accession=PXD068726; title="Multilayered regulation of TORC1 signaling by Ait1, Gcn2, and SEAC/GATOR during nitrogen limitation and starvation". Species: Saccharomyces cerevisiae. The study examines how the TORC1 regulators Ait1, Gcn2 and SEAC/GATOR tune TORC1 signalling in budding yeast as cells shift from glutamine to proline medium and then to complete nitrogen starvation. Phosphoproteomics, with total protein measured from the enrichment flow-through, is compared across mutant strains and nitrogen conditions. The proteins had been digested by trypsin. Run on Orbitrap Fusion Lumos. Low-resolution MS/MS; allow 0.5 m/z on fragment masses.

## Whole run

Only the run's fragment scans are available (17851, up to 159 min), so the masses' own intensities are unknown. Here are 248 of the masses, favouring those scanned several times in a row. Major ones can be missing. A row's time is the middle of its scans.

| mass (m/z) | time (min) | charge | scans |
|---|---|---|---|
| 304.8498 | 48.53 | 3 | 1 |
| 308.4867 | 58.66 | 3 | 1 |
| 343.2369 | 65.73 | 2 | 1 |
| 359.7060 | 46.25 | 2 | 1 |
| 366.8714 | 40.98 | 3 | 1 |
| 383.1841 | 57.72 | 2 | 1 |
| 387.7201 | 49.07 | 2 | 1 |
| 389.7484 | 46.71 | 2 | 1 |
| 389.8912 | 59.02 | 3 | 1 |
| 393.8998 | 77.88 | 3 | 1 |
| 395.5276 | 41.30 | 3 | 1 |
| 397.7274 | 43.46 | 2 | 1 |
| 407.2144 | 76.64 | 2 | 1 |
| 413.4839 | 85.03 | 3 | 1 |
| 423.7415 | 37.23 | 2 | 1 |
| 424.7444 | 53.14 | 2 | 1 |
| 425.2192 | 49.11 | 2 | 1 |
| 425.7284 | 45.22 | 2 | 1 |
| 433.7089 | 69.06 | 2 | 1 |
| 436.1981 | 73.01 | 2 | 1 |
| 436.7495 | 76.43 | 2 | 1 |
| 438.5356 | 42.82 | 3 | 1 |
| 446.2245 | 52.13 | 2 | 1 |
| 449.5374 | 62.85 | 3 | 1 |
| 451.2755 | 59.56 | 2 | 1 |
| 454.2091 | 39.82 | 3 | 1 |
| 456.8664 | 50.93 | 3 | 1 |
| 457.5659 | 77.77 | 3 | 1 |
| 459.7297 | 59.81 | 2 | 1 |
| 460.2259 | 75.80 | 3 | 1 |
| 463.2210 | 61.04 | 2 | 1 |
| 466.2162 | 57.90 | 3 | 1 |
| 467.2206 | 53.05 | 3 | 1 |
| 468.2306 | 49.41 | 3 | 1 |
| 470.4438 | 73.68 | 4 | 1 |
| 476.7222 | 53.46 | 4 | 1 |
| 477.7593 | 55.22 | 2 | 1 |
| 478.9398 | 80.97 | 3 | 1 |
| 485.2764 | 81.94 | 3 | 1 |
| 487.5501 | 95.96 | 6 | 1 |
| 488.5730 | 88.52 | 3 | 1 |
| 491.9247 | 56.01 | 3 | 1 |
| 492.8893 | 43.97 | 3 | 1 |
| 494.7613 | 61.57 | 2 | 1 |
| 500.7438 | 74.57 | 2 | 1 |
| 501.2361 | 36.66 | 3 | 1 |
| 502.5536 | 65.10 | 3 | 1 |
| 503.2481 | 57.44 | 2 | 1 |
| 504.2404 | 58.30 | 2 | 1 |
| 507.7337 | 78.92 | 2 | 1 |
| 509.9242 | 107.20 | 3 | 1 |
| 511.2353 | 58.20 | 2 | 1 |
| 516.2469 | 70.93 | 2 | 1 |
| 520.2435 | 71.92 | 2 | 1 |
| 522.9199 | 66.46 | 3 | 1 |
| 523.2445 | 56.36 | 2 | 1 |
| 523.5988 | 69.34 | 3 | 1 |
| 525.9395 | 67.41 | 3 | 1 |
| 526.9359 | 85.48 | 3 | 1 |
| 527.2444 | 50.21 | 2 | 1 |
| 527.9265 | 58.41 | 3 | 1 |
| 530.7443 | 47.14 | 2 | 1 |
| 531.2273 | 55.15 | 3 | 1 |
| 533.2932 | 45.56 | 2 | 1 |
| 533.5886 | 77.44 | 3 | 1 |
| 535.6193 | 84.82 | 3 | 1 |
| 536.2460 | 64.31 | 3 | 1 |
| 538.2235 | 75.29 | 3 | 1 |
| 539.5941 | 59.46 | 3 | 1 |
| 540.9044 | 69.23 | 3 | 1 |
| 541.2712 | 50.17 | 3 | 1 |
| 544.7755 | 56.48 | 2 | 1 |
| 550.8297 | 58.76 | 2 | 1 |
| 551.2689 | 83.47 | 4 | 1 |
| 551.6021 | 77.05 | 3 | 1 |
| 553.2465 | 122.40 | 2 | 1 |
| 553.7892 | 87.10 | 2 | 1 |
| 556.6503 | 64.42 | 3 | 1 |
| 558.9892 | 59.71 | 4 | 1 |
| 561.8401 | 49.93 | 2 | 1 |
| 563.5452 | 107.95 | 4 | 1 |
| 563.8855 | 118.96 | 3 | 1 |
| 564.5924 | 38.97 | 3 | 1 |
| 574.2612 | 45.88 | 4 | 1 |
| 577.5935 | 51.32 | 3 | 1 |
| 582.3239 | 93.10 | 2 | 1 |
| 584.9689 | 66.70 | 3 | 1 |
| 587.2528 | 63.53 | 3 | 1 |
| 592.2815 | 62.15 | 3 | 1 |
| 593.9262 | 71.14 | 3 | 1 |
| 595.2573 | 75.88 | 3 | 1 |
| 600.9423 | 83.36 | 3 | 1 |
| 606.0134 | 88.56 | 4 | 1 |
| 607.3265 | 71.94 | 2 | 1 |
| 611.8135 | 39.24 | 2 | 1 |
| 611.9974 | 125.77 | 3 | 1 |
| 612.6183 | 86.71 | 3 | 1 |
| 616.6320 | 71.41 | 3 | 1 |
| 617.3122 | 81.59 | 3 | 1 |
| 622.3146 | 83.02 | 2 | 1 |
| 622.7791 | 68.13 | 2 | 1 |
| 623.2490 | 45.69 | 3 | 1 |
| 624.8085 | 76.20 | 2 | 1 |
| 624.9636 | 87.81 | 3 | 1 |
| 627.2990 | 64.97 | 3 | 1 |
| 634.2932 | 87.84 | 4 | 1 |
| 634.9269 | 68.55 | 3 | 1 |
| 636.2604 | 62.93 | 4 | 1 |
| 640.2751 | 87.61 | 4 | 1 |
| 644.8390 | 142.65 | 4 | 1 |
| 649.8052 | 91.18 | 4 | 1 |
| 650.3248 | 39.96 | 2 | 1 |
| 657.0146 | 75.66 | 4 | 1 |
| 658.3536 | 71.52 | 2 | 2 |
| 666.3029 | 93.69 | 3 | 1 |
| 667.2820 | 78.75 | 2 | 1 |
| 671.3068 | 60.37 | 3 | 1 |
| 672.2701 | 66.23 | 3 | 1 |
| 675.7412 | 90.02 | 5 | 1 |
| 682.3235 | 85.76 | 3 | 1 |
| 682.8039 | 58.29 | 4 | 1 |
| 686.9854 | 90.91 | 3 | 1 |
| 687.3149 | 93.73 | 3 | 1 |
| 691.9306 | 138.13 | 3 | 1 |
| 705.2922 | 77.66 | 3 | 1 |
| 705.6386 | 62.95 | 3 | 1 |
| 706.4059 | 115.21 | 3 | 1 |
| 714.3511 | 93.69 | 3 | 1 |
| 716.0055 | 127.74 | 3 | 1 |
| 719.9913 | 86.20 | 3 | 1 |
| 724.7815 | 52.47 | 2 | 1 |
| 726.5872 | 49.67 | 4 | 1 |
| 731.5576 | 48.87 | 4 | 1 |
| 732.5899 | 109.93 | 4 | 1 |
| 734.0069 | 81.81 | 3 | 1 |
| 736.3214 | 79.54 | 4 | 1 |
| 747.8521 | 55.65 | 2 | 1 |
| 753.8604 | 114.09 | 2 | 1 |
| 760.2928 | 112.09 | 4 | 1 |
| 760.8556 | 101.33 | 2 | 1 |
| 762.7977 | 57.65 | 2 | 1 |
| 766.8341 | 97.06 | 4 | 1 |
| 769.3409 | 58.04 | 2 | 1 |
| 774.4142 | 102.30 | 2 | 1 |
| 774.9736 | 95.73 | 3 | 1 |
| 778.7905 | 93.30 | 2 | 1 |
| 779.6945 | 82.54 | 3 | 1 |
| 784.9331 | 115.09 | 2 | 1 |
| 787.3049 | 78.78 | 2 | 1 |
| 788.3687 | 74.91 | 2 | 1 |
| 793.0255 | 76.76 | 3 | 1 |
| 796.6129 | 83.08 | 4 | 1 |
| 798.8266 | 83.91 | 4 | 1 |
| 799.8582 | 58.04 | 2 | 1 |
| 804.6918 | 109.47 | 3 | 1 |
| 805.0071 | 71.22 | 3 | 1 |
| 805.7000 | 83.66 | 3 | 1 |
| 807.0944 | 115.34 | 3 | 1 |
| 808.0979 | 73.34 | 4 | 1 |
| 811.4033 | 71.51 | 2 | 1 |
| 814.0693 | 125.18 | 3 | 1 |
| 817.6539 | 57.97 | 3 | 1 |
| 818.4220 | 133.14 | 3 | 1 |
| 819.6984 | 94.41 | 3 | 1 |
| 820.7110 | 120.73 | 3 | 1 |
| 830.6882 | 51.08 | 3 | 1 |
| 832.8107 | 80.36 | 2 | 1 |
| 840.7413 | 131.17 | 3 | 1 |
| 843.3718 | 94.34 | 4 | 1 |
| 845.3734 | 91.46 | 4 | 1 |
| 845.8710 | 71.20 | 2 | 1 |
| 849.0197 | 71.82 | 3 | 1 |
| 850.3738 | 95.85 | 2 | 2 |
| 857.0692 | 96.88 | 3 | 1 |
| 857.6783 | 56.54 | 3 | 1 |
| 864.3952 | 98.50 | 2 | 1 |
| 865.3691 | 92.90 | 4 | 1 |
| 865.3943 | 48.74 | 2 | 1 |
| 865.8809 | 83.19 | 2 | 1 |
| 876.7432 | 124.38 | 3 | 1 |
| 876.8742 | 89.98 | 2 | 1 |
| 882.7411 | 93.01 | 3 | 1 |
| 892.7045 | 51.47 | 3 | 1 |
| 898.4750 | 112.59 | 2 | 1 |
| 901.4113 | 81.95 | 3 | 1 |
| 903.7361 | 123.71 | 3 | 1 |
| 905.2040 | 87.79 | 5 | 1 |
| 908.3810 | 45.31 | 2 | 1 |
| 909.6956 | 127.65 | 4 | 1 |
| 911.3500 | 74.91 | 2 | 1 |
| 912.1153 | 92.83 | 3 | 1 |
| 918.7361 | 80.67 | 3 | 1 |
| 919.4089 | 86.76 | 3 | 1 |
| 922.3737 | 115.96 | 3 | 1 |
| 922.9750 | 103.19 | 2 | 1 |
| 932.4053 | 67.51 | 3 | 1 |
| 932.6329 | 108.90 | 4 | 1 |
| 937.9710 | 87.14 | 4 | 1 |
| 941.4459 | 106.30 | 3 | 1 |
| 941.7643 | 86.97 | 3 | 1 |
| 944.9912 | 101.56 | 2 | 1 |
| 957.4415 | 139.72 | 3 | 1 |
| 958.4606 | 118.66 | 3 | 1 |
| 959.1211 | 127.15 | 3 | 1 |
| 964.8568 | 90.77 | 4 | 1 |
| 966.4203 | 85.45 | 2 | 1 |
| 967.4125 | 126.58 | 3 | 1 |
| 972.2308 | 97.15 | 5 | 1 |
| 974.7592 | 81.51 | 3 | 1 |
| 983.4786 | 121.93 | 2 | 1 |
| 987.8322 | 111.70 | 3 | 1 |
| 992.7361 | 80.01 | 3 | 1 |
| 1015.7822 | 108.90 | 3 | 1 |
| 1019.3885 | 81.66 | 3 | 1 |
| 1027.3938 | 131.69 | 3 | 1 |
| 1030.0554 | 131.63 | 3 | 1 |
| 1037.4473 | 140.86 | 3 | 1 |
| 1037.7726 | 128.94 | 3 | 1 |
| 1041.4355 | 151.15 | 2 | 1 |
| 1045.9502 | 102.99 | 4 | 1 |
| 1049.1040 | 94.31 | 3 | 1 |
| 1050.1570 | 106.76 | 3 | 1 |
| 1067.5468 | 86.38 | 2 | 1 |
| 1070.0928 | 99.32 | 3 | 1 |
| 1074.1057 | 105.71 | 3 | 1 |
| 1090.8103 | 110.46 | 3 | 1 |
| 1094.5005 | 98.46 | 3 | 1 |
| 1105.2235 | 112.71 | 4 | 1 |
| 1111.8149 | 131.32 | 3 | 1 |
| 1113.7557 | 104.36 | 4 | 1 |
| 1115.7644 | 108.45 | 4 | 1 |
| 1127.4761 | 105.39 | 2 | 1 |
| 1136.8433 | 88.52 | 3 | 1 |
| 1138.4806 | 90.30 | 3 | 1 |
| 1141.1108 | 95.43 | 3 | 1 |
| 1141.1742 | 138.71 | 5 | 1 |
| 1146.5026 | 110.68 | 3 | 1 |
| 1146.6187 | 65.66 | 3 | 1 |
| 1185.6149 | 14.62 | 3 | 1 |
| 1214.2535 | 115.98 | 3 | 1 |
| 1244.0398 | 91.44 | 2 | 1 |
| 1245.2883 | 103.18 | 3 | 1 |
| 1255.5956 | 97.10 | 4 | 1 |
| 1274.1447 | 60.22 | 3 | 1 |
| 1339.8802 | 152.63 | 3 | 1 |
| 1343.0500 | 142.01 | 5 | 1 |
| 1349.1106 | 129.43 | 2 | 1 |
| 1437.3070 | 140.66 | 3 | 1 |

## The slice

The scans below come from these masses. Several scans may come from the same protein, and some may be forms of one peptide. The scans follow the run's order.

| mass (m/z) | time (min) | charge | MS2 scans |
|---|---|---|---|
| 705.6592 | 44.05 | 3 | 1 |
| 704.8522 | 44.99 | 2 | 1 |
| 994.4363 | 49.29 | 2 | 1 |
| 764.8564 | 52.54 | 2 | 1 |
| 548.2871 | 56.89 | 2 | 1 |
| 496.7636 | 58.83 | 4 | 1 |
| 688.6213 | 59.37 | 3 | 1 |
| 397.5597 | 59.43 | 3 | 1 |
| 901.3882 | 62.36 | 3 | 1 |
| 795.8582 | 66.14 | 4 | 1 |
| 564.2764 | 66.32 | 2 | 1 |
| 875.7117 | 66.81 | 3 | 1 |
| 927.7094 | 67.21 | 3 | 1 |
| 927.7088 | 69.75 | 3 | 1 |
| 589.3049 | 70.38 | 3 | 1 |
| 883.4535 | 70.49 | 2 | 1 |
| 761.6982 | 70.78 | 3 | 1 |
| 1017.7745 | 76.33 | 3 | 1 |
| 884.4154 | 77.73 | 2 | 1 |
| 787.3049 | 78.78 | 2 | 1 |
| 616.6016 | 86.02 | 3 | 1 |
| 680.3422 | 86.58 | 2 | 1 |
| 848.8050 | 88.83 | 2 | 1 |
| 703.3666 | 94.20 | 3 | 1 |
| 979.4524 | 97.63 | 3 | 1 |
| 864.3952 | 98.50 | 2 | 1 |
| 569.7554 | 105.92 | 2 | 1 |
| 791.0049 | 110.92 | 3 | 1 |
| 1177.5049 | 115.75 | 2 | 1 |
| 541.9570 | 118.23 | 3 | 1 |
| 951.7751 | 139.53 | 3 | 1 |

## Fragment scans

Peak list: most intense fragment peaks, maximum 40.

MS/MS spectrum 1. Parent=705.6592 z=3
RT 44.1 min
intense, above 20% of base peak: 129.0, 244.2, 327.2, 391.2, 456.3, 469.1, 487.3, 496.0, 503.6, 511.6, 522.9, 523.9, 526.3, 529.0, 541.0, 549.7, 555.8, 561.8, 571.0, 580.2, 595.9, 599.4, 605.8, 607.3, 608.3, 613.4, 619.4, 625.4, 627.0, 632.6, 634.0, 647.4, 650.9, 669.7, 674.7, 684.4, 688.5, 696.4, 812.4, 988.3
Candidate sequences: unidentified

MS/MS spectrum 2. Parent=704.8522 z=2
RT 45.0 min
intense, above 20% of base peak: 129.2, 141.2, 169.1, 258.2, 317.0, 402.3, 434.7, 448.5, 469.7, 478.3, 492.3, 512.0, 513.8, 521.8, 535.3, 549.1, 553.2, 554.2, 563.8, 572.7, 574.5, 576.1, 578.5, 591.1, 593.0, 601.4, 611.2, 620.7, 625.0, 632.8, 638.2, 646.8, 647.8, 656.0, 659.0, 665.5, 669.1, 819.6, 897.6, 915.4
Candidate sequences:
- APVKSQES(+79.97)INQK: possible, 50%
- APVKS(+79.97)QESINQK: possible, 40%
Protein: Large ribosomal subunit protein eL30 (RPL30, P14120)
Peak identities under the best match: 141.2 = a2, 169.1 = b2, 611.2 = b6, 656.0 = parent-H3PO4^2+, 669.1 = y5, 915.4 = y8-H3PO4

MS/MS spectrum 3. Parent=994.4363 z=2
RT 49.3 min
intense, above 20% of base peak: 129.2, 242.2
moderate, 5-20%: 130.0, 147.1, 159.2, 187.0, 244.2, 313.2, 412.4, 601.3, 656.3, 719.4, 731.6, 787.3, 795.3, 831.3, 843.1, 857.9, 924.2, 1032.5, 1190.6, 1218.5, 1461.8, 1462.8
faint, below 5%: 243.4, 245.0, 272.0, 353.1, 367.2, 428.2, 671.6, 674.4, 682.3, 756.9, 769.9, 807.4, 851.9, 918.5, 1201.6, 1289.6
Candidate sequences:
- GEIKPSSGTNSTEC(+57.02)QS(+79.97)PK isolated at M+1: probable, 90%
Protein: 5'-3' exoribonuclease 1 (XRN1, P22147)
Peak identities: 129.2 = y1-H2O, 147.1 = y1, 159.2 = a2, 187.0 = b2, 244.2 = y2, 272.0 = a3, 313.2 = y3-H3PO4, 428.2 = b4, 601.3 = y5-H3PO4, 731.6 = y14-H3PO4^2+ or y13^2+, 795.3 = y15-H3PO4^2+, 831.3 = y7-H3PO4, 851.9 = y16-H3PO4^2+, 918.5 = y8-H3PO4, 1032.5 = y9-H3PO4, 1190.6 = y11-H3PO4, 1461.8 = y14-H3PO4, 1462.8 = y14-H3PO4 isotope

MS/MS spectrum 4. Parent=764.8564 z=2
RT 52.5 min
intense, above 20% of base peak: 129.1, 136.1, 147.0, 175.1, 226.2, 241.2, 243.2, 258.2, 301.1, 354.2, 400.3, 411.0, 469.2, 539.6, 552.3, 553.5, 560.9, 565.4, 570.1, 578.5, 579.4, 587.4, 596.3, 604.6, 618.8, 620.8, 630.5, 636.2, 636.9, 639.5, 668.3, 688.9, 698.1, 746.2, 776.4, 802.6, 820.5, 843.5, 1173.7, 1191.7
Candidate sequences:
- EQPQQHITS(+79.97)PQR: probable, 85%
- EQPQQHIT(+79.97)SPQR: unlikely, 10%
Protein: Uncharacterized transcriptional regulatory protein YLR278C (YLR278C, Q05854)
Peak identities under the best match: 175.1 = y1, 258.2 = b2, 400.3 = y3, 411.0 = y7-H3PO4^2+, 469.2 = y4-H3PO4, 668.3 = y5, 820.5 = y7-H3PO4, 1173.7 = y10-H3PO4

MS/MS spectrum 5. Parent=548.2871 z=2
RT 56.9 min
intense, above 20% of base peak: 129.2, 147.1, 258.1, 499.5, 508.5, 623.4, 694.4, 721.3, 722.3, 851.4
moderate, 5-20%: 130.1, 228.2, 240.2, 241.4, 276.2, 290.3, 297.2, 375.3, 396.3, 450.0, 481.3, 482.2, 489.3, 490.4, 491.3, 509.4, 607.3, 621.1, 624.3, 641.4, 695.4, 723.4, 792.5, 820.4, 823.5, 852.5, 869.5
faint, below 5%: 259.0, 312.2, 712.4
Candidate sequences:
- RAS(+79.97)VINVEK: confident, 99%
Protein: Serine/threonine-protein kinase GIN4 (GIN4, Q12263)
Peak identities: 129.2 = a1 or y1-H2O, 147.1 = y1, 228.2 = b2, 258.1 = y2-H2O, 276.2 = y2, 297.2 = b3-H3PO4, 312.2 = b6-H3PO4^2+, 375.3 = y3, 396.3 = b4-H3PO4, 489.3 = y4, 499.5 = parent-H3PO4^2+, 607.3 = b5, 623.4 = b6-H3PO4, 624.3 = b6-H3PO4 isotope, 721.3 = b6, 792.5 = a7, 820.4 = b7, 851.4 = b8-H3PO4 or y7-NH3

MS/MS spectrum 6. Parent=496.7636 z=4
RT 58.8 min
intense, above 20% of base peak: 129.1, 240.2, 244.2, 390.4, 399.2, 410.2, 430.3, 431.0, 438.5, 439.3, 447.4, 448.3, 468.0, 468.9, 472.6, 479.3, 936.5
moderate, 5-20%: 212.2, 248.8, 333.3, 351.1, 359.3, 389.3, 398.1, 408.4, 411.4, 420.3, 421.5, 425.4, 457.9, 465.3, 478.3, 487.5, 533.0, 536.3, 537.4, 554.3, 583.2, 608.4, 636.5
Candidate sequences:
- RLGT(+79.97)PESVKPANASHAIR: probable, 90%
- RLGTPES(+79.97)VKPANASHAIR: unlikely, 5%
Protein: Mediator of RNA polymerase II transcription subunit 14 (RGR1, P19263)
Peak identities under the best match: 129.1 = a1, 248.8 = y4^2+, 359.3 = y3, 410.2 = b4-H3PO4, 420.3 = y8^2+, 468.9 = y9^2+, 472.6 = parent-H3PO4^4+, 478.3 = y4-H2O, 479.3 = y4-NH3, 533.0 = y10^2+, 583.2 = y5, 636.5 = y6-H2O or b6-H3PO4, 936.5 = y9

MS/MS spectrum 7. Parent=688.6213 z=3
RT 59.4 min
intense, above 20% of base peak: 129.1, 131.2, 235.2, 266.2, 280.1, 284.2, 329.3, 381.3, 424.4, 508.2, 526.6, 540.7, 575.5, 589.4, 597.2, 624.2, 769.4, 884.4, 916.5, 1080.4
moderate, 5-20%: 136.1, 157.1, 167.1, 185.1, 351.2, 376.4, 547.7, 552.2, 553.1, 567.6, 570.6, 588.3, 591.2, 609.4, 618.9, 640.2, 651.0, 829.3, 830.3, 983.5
Candidate sequences: unassigned

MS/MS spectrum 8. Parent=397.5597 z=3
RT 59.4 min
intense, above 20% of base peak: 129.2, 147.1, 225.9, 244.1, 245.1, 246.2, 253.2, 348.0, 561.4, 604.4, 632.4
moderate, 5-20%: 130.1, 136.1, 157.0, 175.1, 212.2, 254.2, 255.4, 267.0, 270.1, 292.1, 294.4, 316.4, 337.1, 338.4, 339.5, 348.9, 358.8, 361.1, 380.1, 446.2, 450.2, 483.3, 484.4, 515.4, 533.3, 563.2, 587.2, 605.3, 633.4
Candidate sequences:
- IRYQALSDPK: confident, 99%
Protein: ATP-dependent molecular chaperone HSC82 (HSC82, P15108)
Peak identities: 136.1 = Y immonium, 147.1 = y1, 244.1 = y2, 253.2 = b2-NH3, 270.1 = b2, 446.2 = y4, 533.3 = a4, 561.4 = b4, 632.4 = b5, 633.4 = b5 isotope

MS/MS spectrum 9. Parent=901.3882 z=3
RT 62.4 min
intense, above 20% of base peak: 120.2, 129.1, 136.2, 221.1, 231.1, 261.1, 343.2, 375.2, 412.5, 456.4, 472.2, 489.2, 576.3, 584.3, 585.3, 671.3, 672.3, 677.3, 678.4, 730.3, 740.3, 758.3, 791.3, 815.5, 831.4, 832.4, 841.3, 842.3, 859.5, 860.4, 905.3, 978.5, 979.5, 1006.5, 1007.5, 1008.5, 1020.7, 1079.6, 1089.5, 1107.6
Candidate sequences:
- RADIQSSTFTNDDDDDNNTSNNNK isolated at M+1: confident, 99%
Protein: Phosphate system positive regulatory protein PHO81 (PHO81, P17442)
Peak identities: 120.2 = F immonium, 129.1 = a1 or y1-H2O, 261.1 = y2, 343.2 = b3, 375.2 = y3, 456.4 = b4, 489.2 = y4, 576.3 = y5, 584.3 = b5, 585.3 = b5 isotope, 671.3 = b6, 677.3 = y6, 678.4 = y6 isotope, 730.3 = a7, 758.3 = b7, 791.3 = y7, 841.3 = b15^2+, 859.5 = b8, 860.4 = b8 isotope, 905.3 = y8, 1006.5 = b9, 1007.5 = b9 isotope, 1079.6 = a10, 1107.6 = b10

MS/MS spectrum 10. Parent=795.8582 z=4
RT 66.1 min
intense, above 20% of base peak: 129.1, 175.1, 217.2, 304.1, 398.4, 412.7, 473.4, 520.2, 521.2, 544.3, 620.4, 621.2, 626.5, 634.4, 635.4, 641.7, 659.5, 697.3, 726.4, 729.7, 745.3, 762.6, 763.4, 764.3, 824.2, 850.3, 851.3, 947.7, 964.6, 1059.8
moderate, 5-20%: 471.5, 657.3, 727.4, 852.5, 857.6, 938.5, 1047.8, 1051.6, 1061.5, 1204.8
Candidate sequences:
- KSSVAALS(+79.97)PFTNNHHASSGQNNSENSEER isolated at M+1: likely, 65%
- KSSVAALSPFT(+79.97)NNHHASSGQNNSENSEER isolated at M+1: unlikely, 20%
- KSSVAALSPFTNNHHAS(+79.97)SGQNNSENSEER isolated at M+1: unlikely, 5%
- KSSVAALSPFTNNHHASS(+79.97)GQNNSENSEER isolated at M+1: unlikely, 5%
Protein: Retrograde regulation protein 3 (RTG3, P38165)
Peak identities under the best match: 175.1 = y1, 217.2 = y3^2+, 304.1 = y2, 412.7 = b8^2+, 473.4 = b5, 520.2 = y4, 544.3 = b6, 634.4 = y5, 635.4 = y5 isotope, 657.3 = b7, 726.4 = b8-H3PO4, 745.3 = y6-H2O, 763.4 = y6, 764.3 = y6 isotope, 850.3 = y7, 851.3 = y7 isotope, 938.5 = b19-H3PO4^2+, 1051.6 = b20^2+, 1059.8 = b21-H3PO4^2+, 1061.5 = y9-NH3

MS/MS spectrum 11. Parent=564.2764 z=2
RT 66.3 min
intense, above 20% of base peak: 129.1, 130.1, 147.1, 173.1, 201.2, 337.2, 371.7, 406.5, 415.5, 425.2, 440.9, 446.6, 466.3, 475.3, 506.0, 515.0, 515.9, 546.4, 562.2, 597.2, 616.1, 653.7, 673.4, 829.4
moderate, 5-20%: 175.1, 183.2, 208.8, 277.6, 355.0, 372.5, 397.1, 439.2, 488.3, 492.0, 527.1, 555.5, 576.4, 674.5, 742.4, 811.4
Candidate sequences:
- LSSS(+79.97)PTSQIK: probable, 85%
- LSS(+79.97)SPTSQIK: unlikely, 10%
Protein: Uncharacterized protein YOR019W (YOR019W, Q99248)
Peak identities under the best match: 129.1 = y1-H2O, 147.1 = y1, 173.1 = a2, 183.2 = b2-H2O, 201.2 = b2, 337.2 = y6^2+, 371.7 = y7-H3PO4^2+, 415.5 = y8-H3PO4^2+, 475.3 = y4, 555.5 = parent-H2O^2+, 576.4 = y5, 673.4 = y6, 674.5 = y6 isotope, 742.4 = y7-H3PO4, 829.4 = y8-H3PO4

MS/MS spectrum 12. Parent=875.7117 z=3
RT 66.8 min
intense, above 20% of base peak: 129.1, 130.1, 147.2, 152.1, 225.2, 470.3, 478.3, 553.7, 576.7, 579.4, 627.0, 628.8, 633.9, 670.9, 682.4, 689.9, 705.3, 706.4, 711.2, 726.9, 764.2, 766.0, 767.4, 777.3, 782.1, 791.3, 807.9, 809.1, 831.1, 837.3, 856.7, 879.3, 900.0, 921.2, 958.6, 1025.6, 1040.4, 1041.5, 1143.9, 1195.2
Candidate sequences:
- HSGTS(+79.97)LENIHQQGDGSEGMTTTEK isolated at M+1: possible, 50%
- HSGT(+79.97)SLENIHQQGDGSEGMTTTEK isolated at M+1: unlikely, 35%
- HS(+79.97)GTSLENIHQQGDGSEGMTTTEK isolated at M+1: unlikely, 5%
Protein: Serine/threonine protein kinase KIN1 (KIN1, P13185)
Peak identities under the best match: 129.1 = y1-H2O, 147.2 = y1, 225.2 = b2, 478.3 = y4, 579.4 = y5, 670.9 = y13^2+, 767.4 = y7, 782.1 = y21^3+, 1040.4 = y10, 1041.5 = y10 isotope, 1195.2 = y23-H3PO4^2+

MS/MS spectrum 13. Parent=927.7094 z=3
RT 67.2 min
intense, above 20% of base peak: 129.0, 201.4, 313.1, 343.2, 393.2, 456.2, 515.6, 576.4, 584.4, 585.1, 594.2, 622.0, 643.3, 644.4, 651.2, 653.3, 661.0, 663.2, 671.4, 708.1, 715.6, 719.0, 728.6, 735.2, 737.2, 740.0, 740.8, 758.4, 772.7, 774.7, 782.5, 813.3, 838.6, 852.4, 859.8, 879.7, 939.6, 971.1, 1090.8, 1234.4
Candidate sequences:
- RADIQSST(+79.97)FTNDDDDDNNTSNNNK: unlikely, 20%
- RADIQSSTFT(+79.97)NDDDDDNNTSNNNK: unlikely, 20%
- RADIQSSTFTNDDDDDNNT(+79.97)SNNNK: unlikely, 15%
- RADIQSSTFTNDDDDDNNTS(+79.97)NNNK: unlikely, 10%
Protein: Phosphate system positive regulatory protein PHO81 (PHO81, P17442), if the peptide is right
Peak identities under the best match: 343.2 = b3, 456.2 = b4, 576.4 = y5, 584.4 = b5, 594.2 = b10^2+, 671.4 = b6, 758.4 = b7

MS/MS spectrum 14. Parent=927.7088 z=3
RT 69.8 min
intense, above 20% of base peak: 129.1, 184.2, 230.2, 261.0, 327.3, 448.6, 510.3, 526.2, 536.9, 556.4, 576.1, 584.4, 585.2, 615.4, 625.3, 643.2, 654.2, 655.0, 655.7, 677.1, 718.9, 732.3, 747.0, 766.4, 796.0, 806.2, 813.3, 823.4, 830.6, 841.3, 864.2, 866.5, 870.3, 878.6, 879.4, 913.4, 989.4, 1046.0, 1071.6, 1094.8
Candidate sequences:
- RADIQSS(+79.97)TFTNDDDDDNNTSNNNK: unlikely, 20%
- RADIQSSTFT(+79.97)NDDDDDNNTSNNNK: unlikely, 20%
- RADIQS(+79.97)STFTNDDDDDNNTSNNNK: unlikely, 20%
- RADIQSST(+79.97)FTNDDDDDNNTSNNNK: unlikely, 15%
Protein: Phosphate system positive regulatory protein PHO81 (PHO81, P17442), if the peptide is right
Peak identities under the best match: 129.1 = a1 or y1-H2O, 261.0 = y2, 576.1 = y5, 584.4 = b5, 643.2 = a6, 654.2 = b6-NH3, 677.1 = y6, 766.4 = b13^2+, 841.3 = b8-H3PO4, 1094.8 = b19-NH3^2+ or b19-H2O^2+

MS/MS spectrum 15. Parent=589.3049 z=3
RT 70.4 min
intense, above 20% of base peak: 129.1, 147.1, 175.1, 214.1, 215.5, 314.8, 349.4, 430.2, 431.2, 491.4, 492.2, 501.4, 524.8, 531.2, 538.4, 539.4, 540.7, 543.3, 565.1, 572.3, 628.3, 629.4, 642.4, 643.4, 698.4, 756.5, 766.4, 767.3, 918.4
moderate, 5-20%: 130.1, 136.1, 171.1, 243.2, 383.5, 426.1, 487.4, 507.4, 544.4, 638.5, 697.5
Candidate sequences:
- KLSTIVNQSS(+79.97)PTPASR: likely, 80%
- KLSTIVNQS(+79.97)SPTPASR: unlikely, 15%
Protein: Serine/threonine-protein kinase GIN4 (GIN4, Q12263)
Peak identities under the best match: 175.1 = y1, 214.1 = a2, 314.8 = y6^2+, 430.2 = y4 or b4, 531.2 = y5, 543.3 = b5, 544.4 = b5 isotope, 628.3 = y6, 629.4 = y6 isotope, 642.4 = b6, 756.5 = b7

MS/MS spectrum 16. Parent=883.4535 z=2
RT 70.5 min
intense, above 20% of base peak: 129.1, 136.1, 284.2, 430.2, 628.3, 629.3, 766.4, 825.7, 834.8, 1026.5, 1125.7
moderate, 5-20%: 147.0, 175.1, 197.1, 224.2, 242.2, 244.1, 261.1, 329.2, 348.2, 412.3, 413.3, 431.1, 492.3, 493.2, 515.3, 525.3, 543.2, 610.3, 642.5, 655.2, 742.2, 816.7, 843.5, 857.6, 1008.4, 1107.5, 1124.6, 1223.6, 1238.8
Candidate sequences:
- KLSTIVNQSS(+79.97)PTPASR: probable, 85%
- KLSTIVNQS(+79.97)SPTPASR: unlikely, 10%
Protein: Serine/threonine-protein kinase GIN4 (GIN4, Q12263)
Peak identities under the best match: 175.1 = y1, 224.2 = b2-H2O, 242.2 = b2, 244.1 = y2-H2O, 329.2 = b3, 412.3 = b4-H2O or y4-H2O, 430.2 = y4 or b4, 515.3 = a5, 525.3 = b5-H2O, 543.2 = b5, 610.3 = y6-H2O, 628.3 = y6, 629.3 = y6 isotope, 642.5 = b6, 1026.5 = y10-H3PO4, 1124.6 = y10, 1125.7 = y11-H3PO4, 1223.6 = y11, 1238.8 = y12-H3PO4 or b12-H3PO4

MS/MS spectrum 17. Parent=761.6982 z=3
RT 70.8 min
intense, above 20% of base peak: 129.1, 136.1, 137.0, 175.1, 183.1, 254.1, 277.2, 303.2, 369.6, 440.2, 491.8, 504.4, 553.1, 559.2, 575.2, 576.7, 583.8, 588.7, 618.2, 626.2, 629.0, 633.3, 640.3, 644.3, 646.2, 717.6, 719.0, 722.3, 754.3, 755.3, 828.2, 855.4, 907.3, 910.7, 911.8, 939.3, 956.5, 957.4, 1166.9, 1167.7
Candidate sequences:
- QGSNKYS(+79.97)PSSPLTTNSIHQR isolated at M+1: possible, 40%
- QGSNKYSPSS(+79.97)PLTTNSIHQR isolated at M+1: unlikely, 25%
- QGS(+79.97)NKYSPSSPLTTNSIHQR isolated at M+1: unlikely, 15%
- QGSNKY(+79.97)SPSSPLTTNSIHQR isolated at M+1: unlikely, 15%
Protein: Serine/threonine protein kinase KIN1 (KIN1, P13185)
Peak identities under the best match: 136.1 = Y immonium, 175.1 = y1, 277.2 = y4^2+, 303.2 = y2, 440.2 = y3, 559.2 = b10^2+, 583.8 = y10^2+, 618.2 = y11-H2O^2+, 640.3 = y5, 754.3 = y6, 755.3 = y6 isotope, 855.4 = y7, 939.3 = y8-NH3 or y16-H2O^2+, 956.5 = y8, 957.4 = y8 isotope

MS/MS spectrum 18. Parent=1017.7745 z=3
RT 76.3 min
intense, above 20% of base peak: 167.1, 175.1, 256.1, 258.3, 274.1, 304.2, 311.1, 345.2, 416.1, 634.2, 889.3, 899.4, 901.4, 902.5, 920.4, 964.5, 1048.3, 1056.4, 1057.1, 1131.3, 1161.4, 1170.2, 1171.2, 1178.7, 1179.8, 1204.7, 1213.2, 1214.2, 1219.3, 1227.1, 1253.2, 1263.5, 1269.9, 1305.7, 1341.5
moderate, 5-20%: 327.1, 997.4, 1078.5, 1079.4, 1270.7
Candidate sequences:
- SSVAALS(+79.97)PFTNNHHASSGQNNSENSEER: probable, 90%
Protein: Retrograde regulation protein 3 (RTG3, P38165)
Peak identities: 175.1 = y1 or b2, 256.1 = b3-H2O, 274.1 = b3, 304.2 = y2, 327.1 = b4-H2O, 345.2 = b4, 416.1 = b5 or y3-NH3, 634.2 = y5, 964.5 = y8, 1056.4 = y19^2+, 1078.5 = y9, 1178.7 = y21^2+, 1213.2 = y22-H3PO4^2+, 1253.2 = y22-H2O^2+, 1263.5 = y11

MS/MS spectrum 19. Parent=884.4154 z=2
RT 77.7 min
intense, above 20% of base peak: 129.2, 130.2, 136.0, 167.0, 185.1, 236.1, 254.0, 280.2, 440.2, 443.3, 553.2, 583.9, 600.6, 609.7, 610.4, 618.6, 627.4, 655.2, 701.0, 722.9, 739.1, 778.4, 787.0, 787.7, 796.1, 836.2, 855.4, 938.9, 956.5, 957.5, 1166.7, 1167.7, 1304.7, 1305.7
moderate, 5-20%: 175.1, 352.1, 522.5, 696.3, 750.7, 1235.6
Candidate sequences:
- YSPSS(+79.97)PLTTNSIHQR: possible, 45%
- YS(+79.97)PSSPLTTNSIHQR: unlikely, 35%
- YSPS(+79.97)SPLTTNSIHQR: unlikely, 15%
Protein: Serine/threonine protein kinase KIN1 (KIN1, P13185)
Peak identities under the best match: 175.1 = y1, 440.2 = y3, 553.2 = y4, 583.9 = y10^2+, 618.6 = y11-H3PO4^2+, 855.4 = y7, 956.5 = y8, 957.5 = y8 isotope, 1166.7 = y10, 1167.7 = y10 isotope, 1235.6 = y11-H3PO4

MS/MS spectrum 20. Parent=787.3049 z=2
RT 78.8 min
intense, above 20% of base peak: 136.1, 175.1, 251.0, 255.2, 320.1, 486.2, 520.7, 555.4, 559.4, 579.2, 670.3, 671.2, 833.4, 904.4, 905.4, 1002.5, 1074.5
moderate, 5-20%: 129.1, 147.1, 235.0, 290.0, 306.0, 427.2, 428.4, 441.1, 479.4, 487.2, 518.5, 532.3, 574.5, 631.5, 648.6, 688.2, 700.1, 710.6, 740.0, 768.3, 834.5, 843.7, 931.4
Candidate sequences:
- SSYSM(+15.99)AYDS(+79.97)PVDR: confident, 99%
Protein: Retrograde regulation protein 3 (RTG3, P38165)
Peak identities: 136.1 = Y immonium, 147.1 = a2, 175.1 = y1 or b2, 320.1 = b3-H2O, 486.2 = y4, 487.2 = y4 isotope, 555.4 = y5-H3PO4, 670.3 = y6-H3PO4, 671.2 = y6-H3PO4 isotope, 768.3 = y6, 833.4 = y7-H3PO4, 834.5 = y7-H3PO4 isotope, 904.4 = y8-H3PO4, 931.4 = y7, 1002.5 = y8

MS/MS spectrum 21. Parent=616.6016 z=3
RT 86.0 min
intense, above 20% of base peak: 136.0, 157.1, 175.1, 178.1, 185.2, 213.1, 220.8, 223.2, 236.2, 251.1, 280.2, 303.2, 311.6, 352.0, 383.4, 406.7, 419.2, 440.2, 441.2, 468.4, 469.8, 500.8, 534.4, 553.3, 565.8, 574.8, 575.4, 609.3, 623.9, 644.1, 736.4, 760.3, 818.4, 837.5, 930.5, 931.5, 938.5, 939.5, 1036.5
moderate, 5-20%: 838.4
Candidate sequences:
- YSPSS(+79.97)PLTTNS(+79.97)IHQR: possible, 60%
- YSPS(+79.97)SPLTTNS(+79.97)IHQR: unlikely, 20%
- YS(+79.97)PSSPLTTNS(+79.97)IHQR: unlikely, 15%
Protein: Serine/threonine protein kinase KIN1 (KIN1, P13185)
Peak identities under the best match: 136.0 = Y immonium, 157.1 = y1-H2O, 175.1 = y1, 220.8 = y3^2+, 223.2 = a2, 251.1 = b2, 303.2 = y2, 406.7 = b7^2+, 419.2 = y7-H3PO4^2+, 440.2 = y3, 468.4 = y7^2+, 469.8 = y8-H3PO4^2+, 553.3 = y4, 575.4 = y9^2+, 623.9 = y10^2+, 736.4 = y6-H3PO4, 837.5 = b14^2+ or y7-H3PO4, 1036.5 = y8

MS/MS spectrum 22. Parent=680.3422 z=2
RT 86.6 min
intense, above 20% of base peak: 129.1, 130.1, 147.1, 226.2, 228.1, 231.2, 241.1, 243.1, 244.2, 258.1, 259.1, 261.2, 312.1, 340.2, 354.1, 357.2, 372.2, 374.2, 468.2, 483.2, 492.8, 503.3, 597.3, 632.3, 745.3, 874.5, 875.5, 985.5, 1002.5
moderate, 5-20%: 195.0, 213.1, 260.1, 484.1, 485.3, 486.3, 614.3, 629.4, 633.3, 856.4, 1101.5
Candidate sequences:
- EEVQELEELNK: possible, 60%
- EEVQEIEELNK: possible, 40%
Protein: ATP-dependent molecular chaperone HSC82 (HSC82, P15108) (or a close relative)
Peak identities under the best match: 129.1 = y1-H2O, 147.1 = y1, 231.2 = a2, 241.1 = b2-H2O, 243.1 = y2-H2O, 259.1 = b2, 261.2 = y2, 340.2 = b3-H2O, 357.2 = y3-NH3, 374.2 = y3, 468.2 = b4-H2O, 485.3 = y4-H2O, 492.8 = y8-H2O^2+, 503.3 = y4, 614.3 = y5-H2O, 632.3 = y5, 745.3 = y6, 856.4 = y7-H2O, 874.5 = y7, 875.5 = y7 isotope, 1002.5 = y8, 1101.5 = y9

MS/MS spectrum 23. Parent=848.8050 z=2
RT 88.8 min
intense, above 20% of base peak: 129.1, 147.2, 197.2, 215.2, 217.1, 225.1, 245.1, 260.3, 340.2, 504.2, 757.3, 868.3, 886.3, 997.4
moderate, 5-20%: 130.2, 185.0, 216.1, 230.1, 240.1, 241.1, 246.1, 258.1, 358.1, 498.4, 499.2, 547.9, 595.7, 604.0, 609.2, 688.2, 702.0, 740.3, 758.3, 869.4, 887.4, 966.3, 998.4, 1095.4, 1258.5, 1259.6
Candidate sequences:
- EIDEQES(+79.97)S(+79.97)DDELK: probable, 90%
Protein: rRNA biogenesis protein RRP36 (RRP36, Q12481)
Peak identities: 129.1 = y1-H2O, 147.2 = y1, 215.2 = a2, 225.1 = b2-H2O, 260.3 = y2, 340.2 = b3-H2O, 358.1 = b3, 504.2 = y4, 688.2 = y6-H3PO4, 1095.4 = b9-H3PO4

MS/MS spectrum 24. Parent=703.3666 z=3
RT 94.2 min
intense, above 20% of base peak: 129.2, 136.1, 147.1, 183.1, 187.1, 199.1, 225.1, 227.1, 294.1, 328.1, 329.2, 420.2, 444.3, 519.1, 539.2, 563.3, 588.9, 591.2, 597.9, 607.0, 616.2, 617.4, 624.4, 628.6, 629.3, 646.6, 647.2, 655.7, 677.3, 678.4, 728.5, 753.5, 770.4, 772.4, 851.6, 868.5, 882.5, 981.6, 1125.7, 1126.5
Candidate sequences:
- KSSSSFSTVNTFTGGGVGIFK: probable, 90%
Protein: Uncharacterized protein YOR019W (YOR019W, Q99248)
Peak identities: 129.2 = y1-H2O, 147.1 = y1, 199.1 = b2-NH3, 294.1 = y2, 563.3 = y5, 624.4 = b6, 677.3 = y7, 851.6 = b18^2+, 981.6 = b20^2+

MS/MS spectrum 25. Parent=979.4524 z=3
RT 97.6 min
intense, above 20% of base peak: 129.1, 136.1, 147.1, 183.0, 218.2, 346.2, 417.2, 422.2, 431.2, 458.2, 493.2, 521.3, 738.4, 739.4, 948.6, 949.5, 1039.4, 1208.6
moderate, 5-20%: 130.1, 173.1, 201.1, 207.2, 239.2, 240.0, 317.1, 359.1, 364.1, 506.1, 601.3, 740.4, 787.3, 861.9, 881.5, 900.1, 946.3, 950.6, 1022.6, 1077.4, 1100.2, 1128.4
Candidate sequences:
- EAYAAQKFEGS(+79.97)DDDENHPLPPLNVAK isolated at M+1: probable, 90%
Protein: Serine/threonine protein kinase KIN1 (KIN1, P13185)
Peak identities: 129.1 = y1-H2O, 136.1 = Y immonium, 147.1 = y1, 173.1 = a2, 183.0 = b2-H2O, 201.1 = b2, 218.2 = y2, 317.1 = y3, 346.2 = b3-H2O, 364.1 = b3, 417.2 = b4-H2O, 431.2 = y4, 506.1 = b5, 738.4 = y7, 739.4 = y7 isotope, 948.6 = y9, 1077.4 = b10-H2O

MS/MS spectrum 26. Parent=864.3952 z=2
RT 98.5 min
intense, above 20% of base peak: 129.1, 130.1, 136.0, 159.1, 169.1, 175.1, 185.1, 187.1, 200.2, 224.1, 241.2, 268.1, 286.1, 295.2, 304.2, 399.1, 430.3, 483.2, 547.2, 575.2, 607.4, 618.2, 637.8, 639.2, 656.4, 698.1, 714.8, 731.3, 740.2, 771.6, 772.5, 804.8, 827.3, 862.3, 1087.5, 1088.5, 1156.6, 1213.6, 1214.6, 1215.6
Candidate sequences:
- TTTIGS(+79.97)PQMLANEER: likely, 80%
- TT(+79.97)TIGSPQMLANEER: unlikely, 10%
- T(+79.97)TTIGSPQMLANEER: unlikely, 5%
Protein: Mediator of RNA polymerase II transcription subunit 14 (RGR1, P19263)
Peak identities under the best match: 175.1 = y1 or a2, 185.1 = b2-H2O, 286.1 = b3-H2O, 304.2 = y2 or b3, 399.1 = b4-H2O, 547.2 = y4, 607.4 = y11-H3PO4^2+, 618.2 = y5, 656.4 = y11^2+, 731.3 = y6, 804.8 = y14-H2O^2+, 862.3 = y7, 1087.5 = y9, 1088.5 = y9 isotope, 1156.6 = y10-H3PO4, 1213.6 = y11-H3PO4, 1214.6 = y11-H3PO4 isotope

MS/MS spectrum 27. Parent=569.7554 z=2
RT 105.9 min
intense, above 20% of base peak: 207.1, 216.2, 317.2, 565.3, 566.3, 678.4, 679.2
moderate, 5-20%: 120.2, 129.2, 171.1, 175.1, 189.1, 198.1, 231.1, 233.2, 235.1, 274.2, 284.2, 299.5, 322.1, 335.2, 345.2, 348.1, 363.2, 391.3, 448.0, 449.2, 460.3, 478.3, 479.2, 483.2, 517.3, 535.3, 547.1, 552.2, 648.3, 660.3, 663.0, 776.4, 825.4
Candidate sequences:
- AGSFLSSS(+79.97)FR: probable, 85%
- AGSFLSS(+79.97)SFR: unlikely, 15%
Protein: Retrograde regulation protein 3 (RTG3, P38165)
Peak identities under the best match: 120.2 = F immonium, 129.2 = b2, 175.1 = y1, 198.1 = b3-H2O, 216.2 = b3, 322.1 = y2, 335.2 = a4, 345.2 = b4-H2O, 363.2 = b4, 391.3 = y3-H3PO4, 478.3 = y4-H3PO4, 565.3 = y5-H3PO4, 566.3 = y5-H3PO4 isotope, 663.0 = y5, 678.4 = y6-H3PO4, 679.2 = y6-H3PO4 isotope, 776.4 = y6, 825.4 = y7-H3PO4

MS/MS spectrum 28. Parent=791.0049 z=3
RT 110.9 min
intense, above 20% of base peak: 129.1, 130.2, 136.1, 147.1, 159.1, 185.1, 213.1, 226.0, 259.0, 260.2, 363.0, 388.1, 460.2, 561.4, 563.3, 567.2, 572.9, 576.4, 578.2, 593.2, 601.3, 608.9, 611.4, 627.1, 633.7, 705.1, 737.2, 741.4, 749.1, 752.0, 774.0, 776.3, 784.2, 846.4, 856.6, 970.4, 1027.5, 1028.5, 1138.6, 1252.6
Candidate sequences:
- EM(+15.99)EYALS(+79.97)PTPQGNDYQQFR isolated at M+1: likely, 70%
- EM(+15.99)EYALSPT(+79.97)PQGNDYQQFR isolated at M+1: unlikely, 15%
- EM(+15.99)EY(+79.97)ALSPTPQGNDYQQFR isolated at M+1: unlikely, 5%
Protein: Serine/threonine protein kinase KIN1 (KIN1, P13185)
Peak identities under the best match: 136.1 = Y immonium, 388.1 = b3-H2O, 578.2 = y4 or y9^2+, 627.1 = y10^2+, 741.4 = y5, 970.4 = y7, 1027.5 = y8, 1252.6 = y10

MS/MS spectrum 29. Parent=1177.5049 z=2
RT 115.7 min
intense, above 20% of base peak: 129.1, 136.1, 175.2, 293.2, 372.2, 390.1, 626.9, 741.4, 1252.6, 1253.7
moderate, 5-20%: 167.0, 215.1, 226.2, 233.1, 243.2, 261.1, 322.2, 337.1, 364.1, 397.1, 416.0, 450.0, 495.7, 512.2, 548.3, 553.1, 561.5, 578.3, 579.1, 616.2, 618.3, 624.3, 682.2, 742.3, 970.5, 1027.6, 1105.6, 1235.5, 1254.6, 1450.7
Candidate sequences:
- EMEYALS(+79.97)PTPQGNDYQQFR: probable, 95%
Protein: Serine/threonine protein kinase KIN1 (KIN1, P13185)
Peak identities: 136.1 = Y immonium, 175.2 = y1, 233.1 = a2, 243.2 = b2-H2O, 261.1 = b2, 322.2 = y2, 372.2 = b3-H2O, 390.1 = b3, 553.1 = b4, 578.3 = y4, 624.3 = b5, 626.9 = y10^2+, 741.4 = y5, 742.3 = y5 isotope, 970.5 = y7, 1027.6 = y8, 1235.5 = y10-NH3, 1252.6 = y10, 1253.7 = y10 isotope, 1450.7 = y12

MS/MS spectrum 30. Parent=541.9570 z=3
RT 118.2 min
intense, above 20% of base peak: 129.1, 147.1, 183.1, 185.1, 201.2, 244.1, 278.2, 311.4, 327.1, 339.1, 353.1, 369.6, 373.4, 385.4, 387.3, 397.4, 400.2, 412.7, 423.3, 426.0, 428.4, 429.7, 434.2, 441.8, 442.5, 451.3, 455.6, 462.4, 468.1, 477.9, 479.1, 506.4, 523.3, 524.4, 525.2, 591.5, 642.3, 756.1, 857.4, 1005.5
Candidate sequences: unknown

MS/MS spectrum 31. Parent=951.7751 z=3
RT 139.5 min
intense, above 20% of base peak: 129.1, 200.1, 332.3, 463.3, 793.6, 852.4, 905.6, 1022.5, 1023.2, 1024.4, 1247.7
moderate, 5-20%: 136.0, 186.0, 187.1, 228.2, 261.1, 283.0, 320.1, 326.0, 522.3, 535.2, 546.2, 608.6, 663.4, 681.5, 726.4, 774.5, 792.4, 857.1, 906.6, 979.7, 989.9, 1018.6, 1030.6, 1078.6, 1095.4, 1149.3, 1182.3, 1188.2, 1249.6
Candidate sequences:
- NLKPDLNS(+79.97)DVEEDDGNLLESIMANK: confident, 99%
Protein: rRNA biogenesis protein RRP36 (RRP36, Q12481)
Peak identities: 129.1 = y1-H2O, 200.1 = a2, 228.2 = b2, 261.1 = y2, 332.3 = y3, 463.3 = y4, 663.4 = y6, 681.5 = b6, 726.4 = b13-H3PO4^2+, 774.5 = y7-H2O, 792.4 = y7, 852.4 = b15-H2O^2+, 905.6 = y8, 906.6 = y8 isotope, 1018.6 = y9, 1022.5 = b18-H2O^2+, 1078.6 = b10-H3PO4, 1249.6 = y22^2+

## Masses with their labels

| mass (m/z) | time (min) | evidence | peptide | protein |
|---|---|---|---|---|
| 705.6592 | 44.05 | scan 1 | no label | - |
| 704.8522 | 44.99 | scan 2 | APVKSQES(+79.97)INQK (site uncertain) | RPL30 |
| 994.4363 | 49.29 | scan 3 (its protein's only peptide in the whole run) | GEIKPSSGTNSTEC(+57.02)QS(+79.97)PK isolated at M+1 | XRN1 (rests on one peptide) |
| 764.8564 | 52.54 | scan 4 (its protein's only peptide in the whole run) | EQPQQHITS(+79.97)PQR (site uncertain) | YLR278C (rests on one peptide) |
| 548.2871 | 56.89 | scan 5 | RAS(+79.97)VINVEK | GIN4 |
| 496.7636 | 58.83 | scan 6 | RLGT(+79.97)PESVKPANASHAIR (site uncertain) | RGR1 |
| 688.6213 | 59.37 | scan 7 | no label | - |
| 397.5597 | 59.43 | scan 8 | IRYQALSDPK | HSC82 |
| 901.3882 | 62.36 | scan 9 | RADIQSSTFTNDDDDDNNTSNNNK isolated at M+1 | PHO81 |
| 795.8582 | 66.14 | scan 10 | KSSVAALS(+79.97)PFTNNHHASSGQNNSENSEER isolated at M+1 (site uncertain) | RTG3 |
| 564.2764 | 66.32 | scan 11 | LSSS(+79.97)PTSQIK (site uncertain) | YOR019W |
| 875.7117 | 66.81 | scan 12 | HSGTS(+79.97)LENIHQQGDGSEGMTTTEK isolated at M+1 (site uncertain) | KIN1 |
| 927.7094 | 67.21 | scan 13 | RADIQSST(+79.97)FTNDDDDDNNTSNNNK (only a guess) | PHO81, if the peptide is right |
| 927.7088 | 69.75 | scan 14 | RADIQSS(+79.97)TFTNDDDDDNNTSNNNK (only a guess) | PHO81, if the peptide is right |
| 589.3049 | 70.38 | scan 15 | KLSTIVNQSS(+79.97)PTPASR (site uncertain) | GIN4 |
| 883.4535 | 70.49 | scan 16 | KLSTIVNQSS(+79.97)PTPASR (site uncertain) | GIN4 |
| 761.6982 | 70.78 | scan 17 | QGSNKYS(+79.97)PSSPLTTNSIHQR isolated at M+1 (site uncertain) | KIN1 |
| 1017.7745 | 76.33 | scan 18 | SSVAALS(+79.97)PFTNNHHASSGQNNSENSEER | RTG3 |
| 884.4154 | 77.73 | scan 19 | YSPSS(+79.97)PLTTNSIHQR (site uncertain) | KIN1 |
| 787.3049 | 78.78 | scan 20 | SSYSM(+15.99)AYDS(+79.97)PVDR | RTG3 |
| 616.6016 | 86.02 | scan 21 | YSPSS(+79.97)PLTTNS(+79.97)IHQR (site uncertain) | KIN1 |
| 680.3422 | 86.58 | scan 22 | EEVQELEELNK (I or L uncertain) | HSC82 (or a close relative) |
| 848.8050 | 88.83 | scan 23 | EIDEQES(+79.97)S(+79.97)DDELK | RRP36 |
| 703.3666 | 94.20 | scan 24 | KSSSSFSTVNTFTGGGVGIFK | YOR019W |
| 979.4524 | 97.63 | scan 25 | EAYAAQKFEGS(+79.97)DDDENHPLPPLNVAK isolated at M+1 | KIN1 |
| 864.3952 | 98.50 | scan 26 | TTTIGS(+79.97)PQMLANEER (site uncertain) | RGR1 |
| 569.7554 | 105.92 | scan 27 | AGSFLSSS(+79.97)FR (site uncertain) | RTG3 |
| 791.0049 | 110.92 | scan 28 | EM(+15.99)EYALS(+79.97)PTPQGNDYQQFR isolated at M+1 (site uncertain) | KIN1 |
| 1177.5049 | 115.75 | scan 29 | EMEYALS(+79.97)PTPQGNDYQQFR | KIN1 |
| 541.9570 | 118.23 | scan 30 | no label | - |
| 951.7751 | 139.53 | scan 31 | NLKPDLNS(+79.97)DVEEDDGNLLESIMANK | RRP36 |

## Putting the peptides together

- Scans 5, 15 and 16: 2 peptides of Serine/threonine-protein kinase GIN4 (GIN4, Q12263). These scans cover residues 451-466 and 469-477 of its 1142 residues.
- Scans 6 and 26: 2 peptides of Mediator of RNA polymerase II transcription subunit 14 (RGR1, P19263). These scans cover residues 2-16 and 1033-1050 of its 1082 residues.
- Scans 8 and 22: 2 peptides of ATP-dependent molecular chaperone HSC82 (HSC82, P15108). These scans cover residues 45-54 and 258-268 of its 705 residues. 1 of the peptides could also come from a close relative.
- Scans 10, 18, 20 and 27: 4 peptides of Retrograde regulation protein 3 (RTG3, P38165). These scans cover residues 134-146, 234-243 and 369-397 of its 486 residues.
- Scans 11 and 24: 2 peptides of Uncharacterized protein YOR019W (YOR019W, Q99248). These scans cover residues 577-586 and 661-681 of its 730 residues.
- Scans 12, 17, 19, 21, 25, 28 and 29: 5 peptides of Serine/threonine protein kinase KIN1 (KIN1, P13185). These scans cover residues 606-624, 754-779, 964-983 and 996-1019 of its 1064 residues.
- Scans 23 and 31: 2 peptides of rRNA biogenesis protein RRP36 (RRP36, Q12481). These scans cover residues 7-31 and 35-47 of its 300 residues.